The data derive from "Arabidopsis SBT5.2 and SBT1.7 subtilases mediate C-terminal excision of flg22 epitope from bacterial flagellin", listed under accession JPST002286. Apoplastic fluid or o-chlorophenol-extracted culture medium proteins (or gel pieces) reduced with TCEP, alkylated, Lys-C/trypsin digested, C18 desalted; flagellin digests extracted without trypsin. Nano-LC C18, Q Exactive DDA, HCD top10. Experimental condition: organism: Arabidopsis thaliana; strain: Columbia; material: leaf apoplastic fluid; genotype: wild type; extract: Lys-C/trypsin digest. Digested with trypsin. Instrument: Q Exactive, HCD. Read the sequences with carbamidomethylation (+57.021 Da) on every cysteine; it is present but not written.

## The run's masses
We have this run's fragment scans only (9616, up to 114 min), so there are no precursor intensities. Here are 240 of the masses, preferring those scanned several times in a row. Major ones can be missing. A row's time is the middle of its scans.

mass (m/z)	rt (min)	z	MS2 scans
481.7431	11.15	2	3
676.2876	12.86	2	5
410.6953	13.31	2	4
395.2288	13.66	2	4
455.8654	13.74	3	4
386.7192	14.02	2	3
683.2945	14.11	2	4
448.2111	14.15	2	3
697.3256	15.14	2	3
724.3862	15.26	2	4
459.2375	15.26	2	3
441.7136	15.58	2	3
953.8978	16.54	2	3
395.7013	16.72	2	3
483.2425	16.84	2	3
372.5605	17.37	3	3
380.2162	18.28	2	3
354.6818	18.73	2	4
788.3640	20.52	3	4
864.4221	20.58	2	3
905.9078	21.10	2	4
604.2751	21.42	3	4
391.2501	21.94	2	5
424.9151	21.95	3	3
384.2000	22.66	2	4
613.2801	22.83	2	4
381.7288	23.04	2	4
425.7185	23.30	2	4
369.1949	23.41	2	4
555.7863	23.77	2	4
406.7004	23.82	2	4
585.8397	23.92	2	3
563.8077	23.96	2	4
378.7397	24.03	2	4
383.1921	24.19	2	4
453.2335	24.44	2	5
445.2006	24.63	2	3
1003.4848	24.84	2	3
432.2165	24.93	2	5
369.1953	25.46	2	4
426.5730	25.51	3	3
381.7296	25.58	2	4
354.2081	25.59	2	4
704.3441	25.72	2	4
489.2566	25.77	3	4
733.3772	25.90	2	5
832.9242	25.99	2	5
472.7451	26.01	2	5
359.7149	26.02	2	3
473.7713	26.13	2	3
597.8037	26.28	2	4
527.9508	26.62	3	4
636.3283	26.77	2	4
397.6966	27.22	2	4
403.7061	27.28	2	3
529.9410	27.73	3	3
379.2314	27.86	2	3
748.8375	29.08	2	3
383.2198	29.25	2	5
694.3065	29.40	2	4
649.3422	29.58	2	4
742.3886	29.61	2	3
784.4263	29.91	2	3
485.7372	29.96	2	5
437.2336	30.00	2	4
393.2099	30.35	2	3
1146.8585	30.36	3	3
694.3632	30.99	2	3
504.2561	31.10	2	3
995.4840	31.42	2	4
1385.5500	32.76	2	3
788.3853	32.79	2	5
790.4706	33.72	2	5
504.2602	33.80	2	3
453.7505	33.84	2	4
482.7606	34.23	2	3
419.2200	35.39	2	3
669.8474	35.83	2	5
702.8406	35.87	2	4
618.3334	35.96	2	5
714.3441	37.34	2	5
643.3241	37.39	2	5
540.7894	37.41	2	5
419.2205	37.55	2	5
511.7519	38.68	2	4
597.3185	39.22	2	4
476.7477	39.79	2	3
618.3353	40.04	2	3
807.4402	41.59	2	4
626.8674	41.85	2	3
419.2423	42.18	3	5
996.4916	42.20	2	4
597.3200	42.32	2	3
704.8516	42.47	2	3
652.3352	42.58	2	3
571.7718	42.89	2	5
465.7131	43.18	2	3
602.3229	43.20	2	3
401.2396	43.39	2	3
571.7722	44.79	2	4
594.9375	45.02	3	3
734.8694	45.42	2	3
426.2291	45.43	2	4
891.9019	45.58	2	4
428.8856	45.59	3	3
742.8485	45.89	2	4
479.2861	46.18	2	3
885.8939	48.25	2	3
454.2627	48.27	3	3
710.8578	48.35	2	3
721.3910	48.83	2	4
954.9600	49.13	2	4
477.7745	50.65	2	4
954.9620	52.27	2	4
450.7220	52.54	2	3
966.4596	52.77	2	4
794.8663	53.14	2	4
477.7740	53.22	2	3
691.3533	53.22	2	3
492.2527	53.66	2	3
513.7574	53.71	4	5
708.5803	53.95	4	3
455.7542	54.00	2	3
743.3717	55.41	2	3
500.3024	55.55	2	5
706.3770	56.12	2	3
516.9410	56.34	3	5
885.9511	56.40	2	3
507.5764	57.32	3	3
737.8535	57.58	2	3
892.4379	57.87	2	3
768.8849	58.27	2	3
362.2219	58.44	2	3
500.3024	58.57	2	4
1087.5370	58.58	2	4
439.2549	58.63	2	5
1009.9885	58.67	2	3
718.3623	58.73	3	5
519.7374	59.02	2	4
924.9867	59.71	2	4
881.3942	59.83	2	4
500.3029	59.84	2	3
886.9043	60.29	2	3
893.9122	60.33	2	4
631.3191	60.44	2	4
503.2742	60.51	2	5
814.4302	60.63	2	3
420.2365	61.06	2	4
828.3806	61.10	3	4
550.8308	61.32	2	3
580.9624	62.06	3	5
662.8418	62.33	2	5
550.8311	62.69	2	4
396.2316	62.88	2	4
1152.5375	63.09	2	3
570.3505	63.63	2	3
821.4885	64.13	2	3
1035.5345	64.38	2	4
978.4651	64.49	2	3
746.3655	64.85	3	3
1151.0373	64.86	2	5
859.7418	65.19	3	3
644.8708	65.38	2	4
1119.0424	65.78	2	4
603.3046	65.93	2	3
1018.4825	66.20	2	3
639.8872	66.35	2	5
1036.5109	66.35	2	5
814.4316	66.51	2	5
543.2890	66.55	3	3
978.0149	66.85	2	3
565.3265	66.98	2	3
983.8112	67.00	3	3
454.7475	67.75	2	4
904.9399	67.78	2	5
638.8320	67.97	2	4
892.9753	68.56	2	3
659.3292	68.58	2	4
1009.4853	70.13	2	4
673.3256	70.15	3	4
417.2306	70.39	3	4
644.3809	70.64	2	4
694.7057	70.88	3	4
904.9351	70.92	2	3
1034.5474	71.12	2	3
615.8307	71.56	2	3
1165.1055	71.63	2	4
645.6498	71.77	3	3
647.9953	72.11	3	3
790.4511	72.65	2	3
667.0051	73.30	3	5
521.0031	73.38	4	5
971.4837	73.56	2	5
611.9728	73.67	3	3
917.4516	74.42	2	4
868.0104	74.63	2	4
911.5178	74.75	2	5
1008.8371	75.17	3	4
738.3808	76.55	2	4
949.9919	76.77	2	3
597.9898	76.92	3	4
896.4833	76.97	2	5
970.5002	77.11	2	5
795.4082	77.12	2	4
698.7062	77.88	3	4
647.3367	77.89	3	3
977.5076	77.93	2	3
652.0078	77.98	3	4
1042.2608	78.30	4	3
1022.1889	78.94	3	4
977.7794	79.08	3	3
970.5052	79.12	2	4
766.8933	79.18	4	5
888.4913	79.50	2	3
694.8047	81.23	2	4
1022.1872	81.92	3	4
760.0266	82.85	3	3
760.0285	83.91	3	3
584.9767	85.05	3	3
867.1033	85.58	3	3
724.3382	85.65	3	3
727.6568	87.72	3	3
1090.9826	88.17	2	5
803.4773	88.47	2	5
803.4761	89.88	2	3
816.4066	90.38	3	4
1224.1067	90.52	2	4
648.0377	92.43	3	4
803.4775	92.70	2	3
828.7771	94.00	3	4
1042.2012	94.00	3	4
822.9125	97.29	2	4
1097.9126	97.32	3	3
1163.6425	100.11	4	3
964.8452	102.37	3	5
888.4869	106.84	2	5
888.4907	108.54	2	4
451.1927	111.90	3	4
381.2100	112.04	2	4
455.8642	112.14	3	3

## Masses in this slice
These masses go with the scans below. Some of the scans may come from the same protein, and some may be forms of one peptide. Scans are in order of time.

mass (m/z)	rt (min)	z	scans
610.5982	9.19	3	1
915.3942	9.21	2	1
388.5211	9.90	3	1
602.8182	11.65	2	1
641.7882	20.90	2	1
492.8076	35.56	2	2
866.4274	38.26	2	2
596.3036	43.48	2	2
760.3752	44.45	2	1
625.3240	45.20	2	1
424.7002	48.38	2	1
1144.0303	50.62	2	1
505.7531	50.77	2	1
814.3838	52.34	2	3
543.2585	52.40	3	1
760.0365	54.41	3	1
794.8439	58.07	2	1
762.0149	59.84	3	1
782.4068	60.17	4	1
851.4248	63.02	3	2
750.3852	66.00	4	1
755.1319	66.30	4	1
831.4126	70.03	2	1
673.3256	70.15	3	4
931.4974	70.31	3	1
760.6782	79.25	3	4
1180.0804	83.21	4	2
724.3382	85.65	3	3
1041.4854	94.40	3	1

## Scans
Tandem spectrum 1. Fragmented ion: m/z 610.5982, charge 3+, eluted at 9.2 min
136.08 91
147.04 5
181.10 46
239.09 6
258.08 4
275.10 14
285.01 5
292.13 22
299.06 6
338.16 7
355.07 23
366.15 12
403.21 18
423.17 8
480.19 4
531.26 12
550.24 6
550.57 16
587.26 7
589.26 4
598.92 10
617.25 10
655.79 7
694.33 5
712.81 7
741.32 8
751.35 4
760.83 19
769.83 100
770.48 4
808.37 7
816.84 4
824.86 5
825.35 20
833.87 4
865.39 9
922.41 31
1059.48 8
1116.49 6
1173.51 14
Peptide candidates:
#1 YQGGGGHGGHGGGGYQGGGGR, 99%
Annotation: 136.08 [Imm-Y], 275.10 [b2-NH3], 292.13 [b2], 403.21 [y5], 531.26 [y6], 550.24 [y13-NH3²⁺], 587.26 [y14²⁺], 655.79 [y15²⁺], 694.33 [y7], 712.81 [y17²⁺], 741.32 [y18²⁺], 751.35 [y8], 769.83 [y19²⁺], 808.37 [y9], 825.35 [y20-NH3²⁺], 833.87 [y20²⁺], 865.39 [y10], 922.41 [y11], 1059.48 [y12], 1116.49 [y13], 1173.51 [y14]

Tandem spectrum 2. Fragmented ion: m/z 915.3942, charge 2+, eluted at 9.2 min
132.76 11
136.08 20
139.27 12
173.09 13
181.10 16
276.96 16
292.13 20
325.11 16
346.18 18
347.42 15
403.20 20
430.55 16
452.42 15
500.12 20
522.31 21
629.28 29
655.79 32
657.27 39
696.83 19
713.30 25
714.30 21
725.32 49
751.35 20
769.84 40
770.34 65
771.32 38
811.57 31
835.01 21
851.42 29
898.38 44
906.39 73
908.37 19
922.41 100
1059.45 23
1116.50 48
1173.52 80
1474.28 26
Same neutral mass as scan 1, at another charge and at about the same time. The peaks in common include scan 1's b2, y5, y8, y11, y13, y14, y15²⁺ and y19²⁺.
Peptide candidates:
#1 YQGGGGHGGHGGGGYQGGGGR, 90%
Annotation: 136.08 [Imm-Y], 292.13 [b2], 346.18 [y4], 403.20 [y5], 629.28 [a7], 655.79 [y15²⁺], 657.27 [b7], 714.30 [b8], 751.35 [y8], 769.84 [y19²⁺], 770.34 [y19²⁺ M+1], 771.32 [b9], 906.39 [prec-H2O²⁺], 908.37 [b10], 922.41 [y11], 1059.45 [y12], 1116.50 [y13], 1173.52 [y14]

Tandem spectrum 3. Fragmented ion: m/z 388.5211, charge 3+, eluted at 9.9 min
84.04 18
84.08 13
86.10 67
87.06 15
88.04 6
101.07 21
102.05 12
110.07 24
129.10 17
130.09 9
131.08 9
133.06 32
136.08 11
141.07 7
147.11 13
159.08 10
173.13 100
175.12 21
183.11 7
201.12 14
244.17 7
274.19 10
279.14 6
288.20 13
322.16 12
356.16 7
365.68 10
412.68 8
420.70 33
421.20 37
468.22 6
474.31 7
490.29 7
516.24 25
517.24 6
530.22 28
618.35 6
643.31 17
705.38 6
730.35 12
Peptide candidates:
#1 REESLDQMR, 45%
#2 something else, 55%
Annotation: 84.04 [Imm-E-H2O], 86.10 [Imm-L/I], 88.04 [Imm-D], 101.07 [Imm-Q], 102.05 [Imm-E], 175.12 [y1], 365.68 [b6²⁺], 420.70 [b7-H2O²⁺], 730.35 [b6]

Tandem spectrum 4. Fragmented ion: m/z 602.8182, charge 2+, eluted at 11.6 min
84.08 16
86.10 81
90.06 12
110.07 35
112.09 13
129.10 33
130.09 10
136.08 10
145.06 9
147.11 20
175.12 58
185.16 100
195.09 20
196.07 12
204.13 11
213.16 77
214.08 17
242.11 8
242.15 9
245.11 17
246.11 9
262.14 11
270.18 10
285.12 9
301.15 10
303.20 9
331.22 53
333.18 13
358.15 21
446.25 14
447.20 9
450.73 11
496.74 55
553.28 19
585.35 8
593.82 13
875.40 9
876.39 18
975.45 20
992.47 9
Peptide candidates:
#1 VIVGSSTDDRR, 99%
Annotation: 86.10 [Imm-L/I], 112.09 [Imm-R-NH3], 145.06 [GS internal], 175.12 [y1], 185.16 [a2], 213.16 [b2], 270.18 [IVG internal], 331.22 [y2], 446.25 [y3], 447.20 [y8²⁺], 496.74 [y9²⁺], 553.28 [y10²⁺], 593.82 [prec-H2O²⁺], 875.40 [y8-H2O], 876.39 [y8-NH3], 975.45 [y9-NH3], 992.47 [y9]

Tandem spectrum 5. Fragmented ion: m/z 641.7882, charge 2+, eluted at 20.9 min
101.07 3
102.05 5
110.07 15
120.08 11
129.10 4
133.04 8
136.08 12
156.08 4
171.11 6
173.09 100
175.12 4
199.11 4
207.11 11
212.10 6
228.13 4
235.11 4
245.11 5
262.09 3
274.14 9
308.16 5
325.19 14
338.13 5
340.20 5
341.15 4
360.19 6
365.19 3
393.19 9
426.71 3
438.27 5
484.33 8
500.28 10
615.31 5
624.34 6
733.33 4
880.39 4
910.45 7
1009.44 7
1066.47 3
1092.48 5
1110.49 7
Peptide candidates:
#1 TPGHPENFETPG, 99%
Annotation: 102.05 [Imm-E], 110.07 [Imm-H], 120.08 [Imm-F], 171.11 [a2], 173.09 [y2], 199.11 [b2], 228.13 [a3], 274.14 [y3], 365.19 [a4], 393.19 [b4], 733.33 [b7], 880.39 [b8], 1009.44 [b9], 1092.48 [b10-H2O], 1110.49 [b10]

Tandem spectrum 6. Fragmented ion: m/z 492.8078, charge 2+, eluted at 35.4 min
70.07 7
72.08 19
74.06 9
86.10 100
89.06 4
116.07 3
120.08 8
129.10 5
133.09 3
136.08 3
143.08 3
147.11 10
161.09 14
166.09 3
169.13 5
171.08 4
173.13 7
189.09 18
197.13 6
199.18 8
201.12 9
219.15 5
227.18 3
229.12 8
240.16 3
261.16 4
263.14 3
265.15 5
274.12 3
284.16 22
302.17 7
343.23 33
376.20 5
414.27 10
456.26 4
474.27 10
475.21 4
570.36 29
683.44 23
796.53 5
Peptide candidates:
#1 TSILGVAPVK, 99%
Annotation: 70.07 [Imm-P], 72.08 [Imm-V], 74.06 [a1], 86.10 [Imm-L/I], 129.10 [y1-H2O], 147.11 [y1], 161.09 [a2], 169.13 [PV-CO internal], 171.08 [b2-H2O], 173.13 [SI-CO internal], 189.09 [b2], 197.13 [PV internal], 199.18 [IL-CO internal], 201.12 [SI internal], 227.18 [IL internal], 284.16 [b3-H2O], 302.17 [b3], 343.23 [y3], 414.27 [y4], 570.36 [y6], 683.44 [y7], 796.53 [y8]

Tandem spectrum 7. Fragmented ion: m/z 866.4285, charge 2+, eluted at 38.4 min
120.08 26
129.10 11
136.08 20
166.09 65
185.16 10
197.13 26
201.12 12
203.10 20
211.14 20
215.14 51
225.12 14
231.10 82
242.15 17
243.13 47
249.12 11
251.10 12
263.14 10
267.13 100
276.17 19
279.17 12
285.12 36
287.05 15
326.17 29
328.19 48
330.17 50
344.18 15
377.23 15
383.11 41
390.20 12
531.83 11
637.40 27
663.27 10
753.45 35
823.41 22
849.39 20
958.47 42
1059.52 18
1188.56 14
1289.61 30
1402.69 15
Peptide candidates:
#1 TEVITETPVVEEEEK, 99%
Annotation: 129.10 [y1-H2O], 203.10 [a2], 231.10 [b2], 326.17 [ITE-H2O internal], 328.19 [VVE internal], 330.17 [b3], 344.18 [ITE internal], 958.47 [y8], 1059.52 [y9], 1188.56 [y10], 1289.61 [y11], 1402.69 [y12]

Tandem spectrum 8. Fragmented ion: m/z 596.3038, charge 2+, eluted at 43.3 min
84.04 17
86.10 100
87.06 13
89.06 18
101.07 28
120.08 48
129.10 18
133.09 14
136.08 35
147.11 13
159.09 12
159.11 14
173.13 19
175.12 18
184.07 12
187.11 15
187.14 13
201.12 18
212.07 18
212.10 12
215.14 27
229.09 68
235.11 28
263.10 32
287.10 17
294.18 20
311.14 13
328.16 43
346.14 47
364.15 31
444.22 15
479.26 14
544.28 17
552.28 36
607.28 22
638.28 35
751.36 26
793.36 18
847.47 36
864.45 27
Peptide candidates:
#1 NNVLIGGDDFK, 99%
Annotation: 86.10 [Imm-L/I], 87.06 [a1], 120.08 [Imm-F], 129.10 [y1-H2O], 147.11 [y1], 212.07 [b2-NH3], 229.09 [b2], 235.11 [DF-CO internal], 263.10 [DF internal], 294.18 [y2], 311.14 [b3-NH3], 328.16 [b3], 638.28 [y6], 751.36 [y7], 864.45 [y8]

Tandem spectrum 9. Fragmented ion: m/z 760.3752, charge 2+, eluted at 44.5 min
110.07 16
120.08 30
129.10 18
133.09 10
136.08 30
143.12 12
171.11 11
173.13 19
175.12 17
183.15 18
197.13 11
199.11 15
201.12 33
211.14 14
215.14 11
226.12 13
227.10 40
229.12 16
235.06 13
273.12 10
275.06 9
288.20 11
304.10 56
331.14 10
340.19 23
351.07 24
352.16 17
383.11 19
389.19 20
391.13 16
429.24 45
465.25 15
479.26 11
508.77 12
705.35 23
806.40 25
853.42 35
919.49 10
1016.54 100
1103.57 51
Peptide candidates:
#1 MGDISPLTGSSGEIR, 99%
Annotation: 175.12 [y1], 288.20 [y2], 304.10 [b3], 508.77 [y10²⁺], 705.35 [y7], 806.40 [y8], 919.49 [y9], 1016.54 [y10], 1103.57 [y11]

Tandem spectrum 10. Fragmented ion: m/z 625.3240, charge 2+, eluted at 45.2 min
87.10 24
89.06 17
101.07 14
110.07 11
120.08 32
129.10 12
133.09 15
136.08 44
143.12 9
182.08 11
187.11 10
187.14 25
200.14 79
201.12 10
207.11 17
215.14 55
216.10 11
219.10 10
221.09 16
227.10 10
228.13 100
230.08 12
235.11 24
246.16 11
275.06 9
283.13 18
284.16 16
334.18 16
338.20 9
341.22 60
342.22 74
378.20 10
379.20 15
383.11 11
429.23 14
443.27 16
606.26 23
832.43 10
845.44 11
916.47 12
Peptide candidates:
#1 YGLAADNVLDAK, 90%
Annotation: 129.10 [y1-H2O], 136.08 [Imm-Y], 200.14 [y2-H2O], 201.12 [y2-NH3], 221.09 [b2], 334.18 [b3], 429.23 [y4-NH3], 845.44 [y8], 916.47 [y9]

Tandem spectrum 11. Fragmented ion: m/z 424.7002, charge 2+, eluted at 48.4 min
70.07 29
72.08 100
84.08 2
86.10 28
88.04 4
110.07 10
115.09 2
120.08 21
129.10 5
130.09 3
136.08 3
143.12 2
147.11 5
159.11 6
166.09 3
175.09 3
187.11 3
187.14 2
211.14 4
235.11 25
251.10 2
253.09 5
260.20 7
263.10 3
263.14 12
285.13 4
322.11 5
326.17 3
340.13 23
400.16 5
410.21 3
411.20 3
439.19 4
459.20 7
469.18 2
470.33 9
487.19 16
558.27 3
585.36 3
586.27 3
Peptide candidates: not identified

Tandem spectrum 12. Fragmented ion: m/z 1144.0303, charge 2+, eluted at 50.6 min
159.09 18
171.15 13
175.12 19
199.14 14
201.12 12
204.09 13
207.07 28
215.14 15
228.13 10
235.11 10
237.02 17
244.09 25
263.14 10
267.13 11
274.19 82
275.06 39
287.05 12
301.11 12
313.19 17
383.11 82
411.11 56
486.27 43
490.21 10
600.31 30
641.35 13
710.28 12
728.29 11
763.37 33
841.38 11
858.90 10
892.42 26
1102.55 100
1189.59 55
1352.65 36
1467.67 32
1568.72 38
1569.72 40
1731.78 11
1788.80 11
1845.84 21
Peptide candidates:
#1 VVNEGGYTDYSPIEYNPDVR, 99%
Annotation: 171.15 [a2], 175.12 [y1], 199.14 [b2], 244.09 [NE internal], 274.19 [y2], 301.11 [NEG internal], 313.19 [b3], 486.27 [y4], 600.31 [y5], 763.37 [y6], 892.42 [y7], 1102.55 [y9], 1189.59 [y10], 1352.65 [y11], 1467.67 [y12], 1568.72 [y13], 1569.72 [y13 M+1], 1731.78 [y14], 1788.80 [y15], 1845.84 [y16]

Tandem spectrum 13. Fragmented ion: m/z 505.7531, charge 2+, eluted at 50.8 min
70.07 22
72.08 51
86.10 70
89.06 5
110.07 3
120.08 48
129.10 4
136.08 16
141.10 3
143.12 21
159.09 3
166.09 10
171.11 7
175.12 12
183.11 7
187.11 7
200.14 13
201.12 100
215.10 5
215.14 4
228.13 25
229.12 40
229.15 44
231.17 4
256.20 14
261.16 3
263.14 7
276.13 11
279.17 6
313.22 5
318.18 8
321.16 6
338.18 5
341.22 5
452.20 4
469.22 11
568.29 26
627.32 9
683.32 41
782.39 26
Peptide candidates:
#1 DLVDVMYR, 99%
Annotation: 72.08 [Imm-V], 86.10 [Imm-L/I], 136.08 [Imm-Y], 175.12 [y1], 187.11 [VD-CO internal], 201.12 [a2], 215.10 [VD internal], 229.12 [b2], 276.13 [y4-NH3²⁺], 321.16 [y2-NH3], 338.18 [y2], 452.20 [y3-NH3], 469.22 [y3], 568.29 [y4], 683.32 [y5], 782.39 [y6]

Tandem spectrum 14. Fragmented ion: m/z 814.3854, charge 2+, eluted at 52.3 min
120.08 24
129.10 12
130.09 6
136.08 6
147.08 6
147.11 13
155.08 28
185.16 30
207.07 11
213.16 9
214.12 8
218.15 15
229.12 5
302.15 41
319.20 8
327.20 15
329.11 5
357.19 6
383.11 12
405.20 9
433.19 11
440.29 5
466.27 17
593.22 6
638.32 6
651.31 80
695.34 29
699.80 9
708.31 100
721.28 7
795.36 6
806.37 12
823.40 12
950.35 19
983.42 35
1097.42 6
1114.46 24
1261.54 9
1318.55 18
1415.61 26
Peptide candidates:
#1 VIPGFMCQGGDFTAK, 99%
Annotation: 120.08 [Imm-F], 129.10 [y1-H2O], 130.09 [y1-NH3], 147.11 [y1], 155.08 [PG internal], 185.16 [a2], 213.16 [b2], 218.15 [y2], 302.15 [PGF internal], 319.20 [y3], 433.19 [PGFM internal], 466.27 [y4], 638.32 [y6], 695.34 [y7], 699.80 [y13-NH3²⁺], 708.31 [y13²⁺], 721.28 [PGFMCQ internal], 806.37 [y8-NH3], 823.40 [y8], 983.42 [y9], 1114.46 [y10], 1261.54 [y11], 1318.55 [y12], 1415.61 [y13]

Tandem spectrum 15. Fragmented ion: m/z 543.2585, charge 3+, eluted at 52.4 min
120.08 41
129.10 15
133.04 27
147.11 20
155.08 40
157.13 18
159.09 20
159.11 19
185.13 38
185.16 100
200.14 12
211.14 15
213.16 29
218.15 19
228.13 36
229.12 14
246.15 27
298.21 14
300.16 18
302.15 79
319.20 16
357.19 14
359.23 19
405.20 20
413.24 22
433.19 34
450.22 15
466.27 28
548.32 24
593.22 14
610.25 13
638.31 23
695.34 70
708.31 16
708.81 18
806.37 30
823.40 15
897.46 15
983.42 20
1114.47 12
Same neutral mass as scan 14, at another charge and at about the same time. Recurring here: scan 14's y3, y4, y6, y7, y8, y9, y10 and y13²⁺.
Peptide candidates:
#1 VIPGFMCQGGDFTAK, 99%
Annotation: 120.08 [Imm-F], 129.10 [y1-H2O], 133.04 [Imm-C(cam)], 147.11 [y1], 155.08 [PG internal], 185.16 [a2], 200.14 [y2-H2O], 211.14 [IP internal], 213.16 [b2], 218.15 [y2], 302.15 [PGF internal], 319.20 [y3], 433.19 [PGFM internal], 466.27 [y4], 593.22 [PGFMC internal], 638.31 [y6], 695.34 [y7], 708.31 [y13²⁺], 708.81 [y13²⁺ M+1], 806.37 [y8-NH3], 823.40 [y8], 983.42 [y9], 1114.47 [y10]

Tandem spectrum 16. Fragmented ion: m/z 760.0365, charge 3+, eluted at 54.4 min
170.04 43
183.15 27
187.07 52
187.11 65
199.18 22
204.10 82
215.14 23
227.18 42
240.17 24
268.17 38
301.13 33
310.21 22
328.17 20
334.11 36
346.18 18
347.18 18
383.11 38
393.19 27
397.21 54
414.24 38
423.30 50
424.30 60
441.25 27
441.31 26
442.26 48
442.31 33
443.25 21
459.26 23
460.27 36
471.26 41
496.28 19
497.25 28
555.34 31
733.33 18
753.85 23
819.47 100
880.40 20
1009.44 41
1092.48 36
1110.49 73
Compared with scan 5, this peptide measures about 995.53 Da heavier. Recurring here: that scan's b4, b7, b8, b9 and b10.
Peptide candidates:
#1 TPGHPENFETPGIEVTTGPLGQ, 90%
Annotation: 187.07 [y2-NH3], 204.10 [y2], 268.17 [PGI internal], 393.19 [b4], 397.21 [y4-NH3], 414.24 [y4], 443.25 [IEVT internal], 471.26 [y5], 496.28 [PGIEV internal], 733.33 [b7], 753.85 [b14²⁺], 880.40 [b8], 1009.44 [b9], 1092.48 [b10-H2O], 1110.49 [b10]

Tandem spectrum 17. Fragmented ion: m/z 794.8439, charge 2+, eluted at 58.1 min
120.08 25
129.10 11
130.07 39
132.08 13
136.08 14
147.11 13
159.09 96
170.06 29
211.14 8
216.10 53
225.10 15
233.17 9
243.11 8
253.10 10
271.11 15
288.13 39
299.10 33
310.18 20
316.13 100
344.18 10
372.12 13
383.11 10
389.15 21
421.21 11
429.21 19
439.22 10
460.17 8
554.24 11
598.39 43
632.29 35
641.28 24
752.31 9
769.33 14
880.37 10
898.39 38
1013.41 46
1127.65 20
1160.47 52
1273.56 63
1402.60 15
Peptide candidates:
#1 WELFDEQSDEYK, 99%
Annotation: 120.08 [Imm-F], 129.10 [y1-H2O], 136.08 [Imm-Y], 147.11 [y1], 159.09 [Imm-W], 288.13 [a2], 310.18 [y2], 316.13 [b2], 421.21 [y3-H2O], 429.21 [b3], 439.22 [y3], 554.24 [y4], 641.28 [y5], 752.31 [y6-NH3], 769.33 [y6], 880.37 [y7-H2O], 898.39 [y7], 1013.41 [y8], 1160.47 [y9], 1273.56 [y10], 1402.60 [y11]

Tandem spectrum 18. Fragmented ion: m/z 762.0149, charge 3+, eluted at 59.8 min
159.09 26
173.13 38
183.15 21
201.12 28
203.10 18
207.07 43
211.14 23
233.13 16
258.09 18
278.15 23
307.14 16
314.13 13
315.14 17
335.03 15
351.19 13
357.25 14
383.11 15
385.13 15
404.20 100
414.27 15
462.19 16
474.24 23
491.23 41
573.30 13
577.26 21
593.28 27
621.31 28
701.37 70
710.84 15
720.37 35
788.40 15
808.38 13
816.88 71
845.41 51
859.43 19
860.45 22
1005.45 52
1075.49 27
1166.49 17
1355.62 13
Peptide candidates:
#1 FPASAFVGNDCLCGSPLSPCK, 99%
Annotation: 173.13 [LS-CO internal], 183.15 [PL-CO internal], 201.12 [LS internal], 211.14 [PL internal], 258.09 [PC internal], 307.14 [y2], 351.19 [y6²⁺], 404.20 [y3], 474.24 [b5], 491.23 [y4], 573.30 [PASAFV internal], 621.31 [b6], 701.37 [y6], 720.37 [b7], 788.40 [y7], 845.41 [y8], 1005.45 [y9], 1166.49 [b11]

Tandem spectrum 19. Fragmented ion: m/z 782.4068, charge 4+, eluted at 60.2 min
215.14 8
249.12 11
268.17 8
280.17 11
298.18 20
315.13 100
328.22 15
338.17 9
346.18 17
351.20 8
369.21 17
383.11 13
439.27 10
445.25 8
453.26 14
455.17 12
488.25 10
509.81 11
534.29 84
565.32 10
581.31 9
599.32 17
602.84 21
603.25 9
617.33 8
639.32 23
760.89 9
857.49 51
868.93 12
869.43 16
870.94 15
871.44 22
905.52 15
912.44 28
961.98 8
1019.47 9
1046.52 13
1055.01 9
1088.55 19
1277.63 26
Peptide candidates:
#1 KLDAHLGGLLADVSSEEDFSGKPGQSTVLR, 90%
Annotation: 453.26 [b9²⁺], 509.81 [b10²⁺], 602.84 [b12²⁺], 760.89 [y14²⁺], 857.49 [y8], 868.93 [y16²⁺], 869.43 [y16²⁺ M+1], 905.52 [b9], 912.44 [y17²⁺], 961.98 [y18²⁺], 1055.01 [y20²⁺]

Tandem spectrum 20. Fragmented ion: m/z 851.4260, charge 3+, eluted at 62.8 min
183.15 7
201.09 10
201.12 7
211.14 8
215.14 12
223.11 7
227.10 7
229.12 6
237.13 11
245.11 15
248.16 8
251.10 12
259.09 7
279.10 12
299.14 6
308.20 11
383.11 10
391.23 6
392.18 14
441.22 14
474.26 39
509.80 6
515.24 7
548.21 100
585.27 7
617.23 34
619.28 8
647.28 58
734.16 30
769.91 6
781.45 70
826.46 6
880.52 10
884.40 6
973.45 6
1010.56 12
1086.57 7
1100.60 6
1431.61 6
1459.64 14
Peptide candidates:
#1 EEQTETLAAAAEAEEVVPPIPETK, 90%
Annotation: 229.12 [y4-NH3²⁺], 248.16 [y2], 259.09 [b2], 308.20 [PPI internal], 391.23 [y7²⁺], 474.26 [y4], 617.23 [b5], 781.45 [y7], 880.52 [y8], 884.40 [b8-H2O], 973.45 [b9]

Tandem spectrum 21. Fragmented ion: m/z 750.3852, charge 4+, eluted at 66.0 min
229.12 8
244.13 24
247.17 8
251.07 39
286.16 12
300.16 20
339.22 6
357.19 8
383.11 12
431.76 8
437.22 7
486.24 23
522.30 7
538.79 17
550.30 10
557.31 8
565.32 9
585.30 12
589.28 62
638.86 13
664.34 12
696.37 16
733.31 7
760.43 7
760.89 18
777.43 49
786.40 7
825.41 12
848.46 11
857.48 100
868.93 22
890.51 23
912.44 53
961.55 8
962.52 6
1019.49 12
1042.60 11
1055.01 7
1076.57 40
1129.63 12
Compared with scan 19, the neutral mass is about 128.09 Da lighter. Recurring here: scan 19's y8, y14²⁺, y16²⁺, y17²⁺ and y20²⁺. Moved by the same mass, divided by the ion's charge: scan 19's b9 to 777.43 (b8 here), b12²⁺ to 538.79 (b11²⁺ here).
Peptide candidates:
#1 LDAHLGGLLADVSSEEDFSGKPGQSTVLR, 99%
Annotation: 229.12 [b2], 300.16 [b3], 437.22 [b4], 522.30 [a5], 538.79 [b11²⁺], 550.30 [b5], 565.32 [y11²⁺], 638.86 [y12²⁺], 664.34 [b7], 696.37 [y13²⁺], 760.43 [y7], 760.89 [y14²⁺], 777.43 [b8], 825.41 [y15²⁺], 857.48 [y8], 868.93 [y16²⁺], 890.51 [b9], 912.44 [y17²⁺], 961.55 [b10], 1019.49 [y19²⁺], 1042.60 [y10], 1055.01 [y20²⁺], 1076.57 [b11], 1129.63 [y11]

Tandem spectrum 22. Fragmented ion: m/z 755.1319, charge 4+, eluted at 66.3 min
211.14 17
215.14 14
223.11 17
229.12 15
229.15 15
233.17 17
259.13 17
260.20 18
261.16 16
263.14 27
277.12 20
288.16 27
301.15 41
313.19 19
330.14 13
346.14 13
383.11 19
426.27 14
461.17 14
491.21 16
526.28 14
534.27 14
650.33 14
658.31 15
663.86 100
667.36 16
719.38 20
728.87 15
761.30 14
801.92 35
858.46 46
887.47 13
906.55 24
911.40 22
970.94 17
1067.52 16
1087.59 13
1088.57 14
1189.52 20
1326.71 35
Peptide candidates:
#1 SNVVDDMVASNGILFEPGEHPDHVVVIK, 90%
Annotation: 233.17 [LF-CO internal], 260.20 [y2], 261.16 [LF internal], 277.12 [FE internal], 301.15 [b3], 313.19 [NVV internal], 346.14 [DMV internal], 663.86 [y12²⁺], 667.36 [y18³⁺], 719.38 [y13-H2O²⁺], 801.92 [y14²⁺], 858.46 [y15²⁺], 906.55 [y8], 1189.52 [b12], 1326.71 [y12]

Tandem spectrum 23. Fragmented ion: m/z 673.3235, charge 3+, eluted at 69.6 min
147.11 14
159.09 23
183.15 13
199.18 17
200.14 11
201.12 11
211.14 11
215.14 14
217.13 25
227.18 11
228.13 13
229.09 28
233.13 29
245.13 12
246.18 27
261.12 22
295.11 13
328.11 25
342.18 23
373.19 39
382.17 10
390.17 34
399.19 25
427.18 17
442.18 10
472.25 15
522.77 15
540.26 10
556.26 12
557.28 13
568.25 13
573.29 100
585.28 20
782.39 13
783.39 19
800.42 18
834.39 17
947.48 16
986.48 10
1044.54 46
Peptide candidates:
#1 NNLGWPYEPFQVPDDVK, 99%
Annotation: 147.11 [y1], 159.09 [Imm-W], 200.14 [NL-CO internal], 217.13 [PF-CO internal], 228.13 [NL internal], 229.09 [b2], 233.13 [PY-CO internal], 245.13 [PF internal], 246.18 [y2], 261.12 [PY internal], 328.11 [PDD internal], 342.18 [b3], 373.19 [PFQ internal], 382.17 [b4-NH3], 390.17 [PYE internal], 427.18 [VPDD internal], 472.25 [PFQV internal], 522.77 [y9²⁺], 556.26 [y5-NH3], 557.28 [a5], 568.25 [b5-NH3], 573.29 [y5], 585.28 [b5], 783.39 [y7-NH3], 800.42 [y7], 947.48 [y8], 1044.54 [y9]

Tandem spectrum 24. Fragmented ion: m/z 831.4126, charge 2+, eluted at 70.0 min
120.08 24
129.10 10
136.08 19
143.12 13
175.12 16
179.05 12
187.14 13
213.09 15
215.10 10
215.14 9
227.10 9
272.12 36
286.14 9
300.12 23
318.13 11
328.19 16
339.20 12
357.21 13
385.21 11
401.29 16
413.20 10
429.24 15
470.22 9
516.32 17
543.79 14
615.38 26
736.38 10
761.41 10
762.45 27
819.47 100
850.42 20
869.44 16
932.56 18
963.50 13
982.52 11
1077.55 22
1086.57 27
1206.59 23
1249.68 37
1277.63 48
Peptide candidates:
#1 VDGIAENLNWEVFR, 90%
Annotation: 120.08 [Imm-F], 175.12 [y1], 215.10 [b2], 272.12 [b3], 286.14 [DGI internal], 357.21 [a4], 385.21 [b4], 736.38 [y5], 850.42 [y6], 963.50 [y7], 1077.55 [y8], 1206.59 [y9], 1277.63 [y10]

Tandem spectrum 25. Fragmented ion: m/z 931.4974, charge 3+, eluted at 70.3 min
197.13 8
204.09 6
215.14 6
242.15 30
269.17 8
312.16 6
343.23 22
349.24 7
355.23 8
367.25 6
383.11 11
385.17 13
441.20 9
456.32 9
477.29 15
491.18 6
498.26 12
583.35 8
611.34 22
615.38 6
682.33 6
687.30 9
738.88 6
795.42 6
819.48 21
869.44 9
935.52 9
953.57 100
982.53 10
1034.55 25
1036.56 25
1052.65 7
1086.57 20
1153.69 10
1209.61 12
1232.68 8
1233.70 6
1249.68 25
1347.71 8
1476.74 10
Peptide candidates:
#1 IQIWGSHITPVDEYTVPTGEILPVK, 99%
Annotation: 197.13 [PV internal], 215.14 [IT internal], 242.15 [b2], 312.16 [PVD internal], 343.23 [y3], 355.23 [b3], 385.17 [PTGE internal], 441.20 [PVDE internal], 456.32 [y4], 477.29 [y9²⁺], 498.26 [PTGEI internal], 611.34 [PTGEIL internal], 738.88 [b13²⁺], 953.57 [y9], 1036.56 [b9], 1153.69 [y11], 1232.68 [b11], 1347.71 [b12], 1476.74 [b13]

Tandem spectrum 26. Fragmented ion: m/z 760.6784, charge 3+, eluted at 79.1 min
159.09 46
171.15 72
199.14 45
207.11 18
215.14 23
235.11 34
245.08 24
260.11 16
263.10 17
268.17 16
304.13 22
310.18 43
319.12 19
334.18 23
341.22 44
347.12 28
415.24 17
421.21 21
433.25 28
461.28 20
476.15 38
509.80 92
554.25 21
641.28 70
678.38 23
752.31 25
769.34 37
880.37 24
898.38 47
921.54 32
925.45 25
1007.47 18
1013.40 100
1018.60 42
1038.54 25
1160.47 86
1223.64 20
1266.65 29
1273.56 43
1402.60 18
Compared with scan 17, the neutral mass is about 691.34 Da heavier. Shared peaks include that scan's y4, y5, y6, y7, y8, y9, y10 and y11. Moved by the same mass: scan 17's b2 to 1007.47 (b8 here).
Peptide candidates:
#1 VVSFVCWELFDEQSDEYK, 99%
Annotation: 159.09 [Imm-W], 171.15 [a2], 199.14 [b2], 207.11 [SF-CO internal], 235.11 [SF internal], 245.08 [DE internal], 260.11 [VC internal], 263.10 [FD internal], 268.17 [b3-H2O], 310.18 [y2], 319.12 [CW-CO internal], 334.18 [VSF internal], 347.12 [CW internal], 415.24 [b4-H2O], 421.21 [y3-H2O], 433.25 [b4], 554.25 [y4], 641.28 [y5], 752.31 [y6-NH3], 769.34 [y6], 880.37 [y7-H2O], 898.38 [y7], 1007.47 [b8], 1013.40 [y8], 1160.47 [y9], 1273.56 [y10], 1402.60 [y11]

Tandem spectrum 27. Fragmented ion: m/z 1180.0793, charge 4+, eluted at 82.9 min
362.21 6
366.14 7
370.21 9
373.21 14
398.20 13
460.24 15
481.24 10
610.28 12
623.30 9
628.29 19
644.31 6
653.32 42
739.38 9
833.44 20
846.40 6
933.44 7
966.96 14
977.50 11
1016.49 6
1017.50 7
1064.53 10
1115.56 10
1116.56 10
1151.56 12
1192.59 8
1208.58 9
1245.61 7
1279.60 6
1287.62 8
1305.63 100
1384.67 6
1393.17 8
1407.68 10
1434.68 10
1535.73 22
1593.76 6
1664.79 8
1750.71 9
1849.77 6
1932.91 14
Peptide candidates: not identified

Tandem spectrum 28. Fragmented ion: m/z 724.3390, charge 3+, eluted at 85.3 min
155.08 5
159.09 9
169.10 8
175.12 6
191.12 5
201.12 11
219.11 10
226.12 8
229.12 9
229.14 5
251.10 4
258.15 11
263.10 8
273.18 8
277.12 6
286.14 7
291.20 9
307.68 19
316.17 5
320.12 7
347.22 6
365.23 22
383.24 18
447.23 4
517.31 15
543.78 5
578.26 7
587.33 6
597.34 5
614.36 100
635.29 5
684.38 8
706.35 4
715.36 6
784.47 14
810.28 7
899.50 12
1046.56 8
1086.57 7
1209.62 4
Peptide candidates:
#1 FDSGCGWPAFFDGLPGAITR, 90%
Annotation: 155.08 [PG internal], 159.09 [Imm-W], 169.10 [PA internal], 175.12 [y1], 191.12 [AF-CO internal], 219.11 [AF internal], 226.12 [PGA internal], 263.10 [b2], 286.14 [DGL internal], 307.68 [y6²⁺], 316.17 [PAF internal], 320.12 [FDG internal], 517.31 [y5], 578.26 [PAFFD internal], 597.34 [y6-NH3], 614.36 [y6], 784.47 [y8], 810.28 [b7], 899.50 [y9], 1046.56 [y10]

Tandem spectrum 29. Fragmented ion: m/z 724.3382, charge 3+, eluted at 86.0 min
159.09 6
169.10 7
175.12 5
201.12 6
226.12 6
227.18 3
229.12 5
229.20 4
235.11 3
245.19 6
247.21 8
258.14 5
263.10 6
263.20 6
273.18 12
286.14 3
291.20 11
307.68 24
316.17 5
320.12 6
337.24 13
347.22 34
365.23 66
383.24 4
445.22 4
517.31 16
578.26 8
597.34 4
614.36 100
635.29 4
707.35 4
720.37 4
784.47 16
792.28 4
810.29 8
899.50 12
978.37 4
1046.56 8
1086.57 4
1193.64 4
The same precursor as scan 28. The peaks in common include that scan's b7, y1, y5, y6, y6²⁺, y8, y9 and y10.
Peptide candidates:
#1 FDSGCGWPAFFDGLPGAITR, 90%
Annotation: 159.09 [Imm-W], 169.10 [PA internal], 175.12 [y1], 226.12 [PGA internal], 235.11 [a2], 263.10 [b2], 286.14 [DGL internal], 307.68 [y6²⁺], 316.17 [PAF internal], 320.12 [FDG internal], 517.31 [y5], 578.26 [PAFFD internal], 597.34 [y6-NH3], 614.36 [y6], 784.47 [y8], 792.28 [b7-H2O], 810.29 [b7], 899.50 [y9], 978.37 [b9], 1046.56 [y10], 1193.64 [y11]

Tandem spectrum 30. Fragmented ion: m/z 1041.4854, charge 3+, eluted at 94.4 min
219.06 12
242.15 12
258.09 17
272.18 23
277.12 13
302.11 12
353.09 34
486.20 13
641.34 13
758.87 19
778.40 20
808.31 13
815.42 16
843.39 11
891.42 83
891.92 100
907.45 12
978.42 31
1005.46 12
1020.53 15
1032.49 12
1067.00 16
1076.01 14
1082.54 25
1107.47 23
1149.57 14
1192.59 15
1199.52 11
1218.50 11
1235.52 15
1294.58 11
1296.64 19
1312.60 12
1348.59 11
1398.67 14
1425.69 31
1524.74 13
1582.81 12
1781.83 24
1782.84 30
Peptide candidates:
#1 EADTSASTGHELLLFEALQEGLEEEMDR picked at isotope +2, 90%
Annotation: 808.31 [y6], 978.42 [y8], 1107.47 [y9], 1199.52 [b12], 1218.50 [y10-NH3], 1235.52 [y10], 1294.58 [b13-H2O], 1312.60 [b13], 1348.59 [y11], 1425.69 [b14]

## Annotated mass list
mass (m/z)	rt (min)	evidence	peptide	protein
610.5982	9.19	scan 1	YQGGGGHGGHGGGGYQGGGGR	GRP3S
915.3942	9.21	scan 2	YQGGGGHGGHGGGGYQGGGGR	GRP3S
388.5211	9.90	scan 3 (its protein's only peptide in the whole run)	REESLDQMR (only a guess)	Agamous-like MADS-box protein AGL62 (A0A1S3ZJS2), if the peptide is right (rests on one peptide)
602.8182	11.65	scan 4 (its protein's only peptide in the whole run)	VIVGSSTDDRR	CWINV3 (rests on one peptide)
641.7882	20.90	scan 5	TPGHPENFETPG	TKL-1 (or a close relative)
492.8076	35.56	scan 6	TSILGVAPVK	At4g00165
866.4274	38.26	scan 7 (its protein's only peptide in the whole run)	TEVITETPVVEEEEK	CCaP2 (rests on one peptide)
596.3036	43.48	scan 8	NNVLIGGDDFK	IPS1
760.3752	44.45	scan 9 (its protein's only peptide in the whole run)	MGDISPLTGSSGEIR	PER52 (rests on one peptide)
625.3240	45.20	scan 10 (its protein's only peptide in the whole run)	YGLAADNVLDAK	At5g44390 (rests on one peptide)
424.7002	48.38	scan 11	unknown	-
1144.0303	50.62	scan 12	VVNEGGYTDYSPIEYNPDVR	At1g78850 (or a close relative)
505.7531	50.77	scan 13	DLVDVMYR	PGMP
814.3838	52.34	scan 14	VIPGFMCQGGDFTAK	CYP18-4
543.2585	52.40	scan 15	VIPGFMCQGGDFTAK	CYP18-4
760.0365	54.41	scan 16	TPGHPENFETPGIEVTTGPLGQ	TKL-1
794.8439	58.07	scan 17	WELFDEQSDEYK	TKL-1
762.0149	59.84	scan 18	FPASAFVGNDCLCGSPLSPCK	Leucine-rich repeat (LRR) family protein (A0A1P8AWX3)
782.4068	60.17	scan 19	KLDAHLGGLLADVSSEEDFSGKPGQSTVLR	LAP2
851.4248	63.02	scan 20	EEQTETLAAAAEAEEVVPPIPETK	PETs
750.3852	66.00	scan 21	LDAHLGGLLADVSSEEDFSGKPGQSTVLR	LAP2
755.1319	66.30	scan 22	SNVVDDMVASNGILFEPGEHPDHVVVIK	IPS1 (or a close relative)
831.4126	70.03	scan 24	VDGIAENLNWEVFR	THIC
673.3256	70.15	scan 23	NNLGWPYEPFQVPDDVK	TKL-1
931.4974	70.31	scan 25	IQIWGSHITPVDEYTVPTGEILPVK	Aldose 1-epimerase (A0A384KAZ8)
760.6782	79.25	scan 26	VVSFVCWELFDEQSDEYK	TKL-1
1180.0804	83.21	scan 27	unknown	-
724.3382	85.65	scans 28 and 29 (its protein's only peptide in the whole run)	FDSGCGWPAFFDGLPGAITR	MSRB2 (rests on one peptide)
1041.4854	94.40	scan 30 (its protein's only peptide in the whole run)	EADTSASTGHELLLFEALQEGLEEEMDR picked at isotope +2	PDH-E1 BETA (rests on one peptide)

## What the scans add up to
- Scans 5, 16, 17, 23 and 26: 5 peptides of Transketolase-1, chloroplastic (TKL-1, Q8RWV0, Arabidopsis thaliana). These scans cover residues 175-196, 354-370 and 658-675 of its 741 residues. 1 of the peptides could also come from a close relative.
- Scans 8 and 22: 2 peptides of Inositol-3-phosphate synthase isozyme 1 (IPS1, P42801, Arabidopsis thaliana). These scans cover residues 299-309 and 361-388 of its 511 residues. 1 of the peptides could also come from a close relative.
- Scans 19 and 21: 2 peptides of Leucine aminopeptidase 2, chloroplastic (LAP2, Q944P7, Arabidopsis thaliana). These scans cover residues 120-149 of its 583 residues.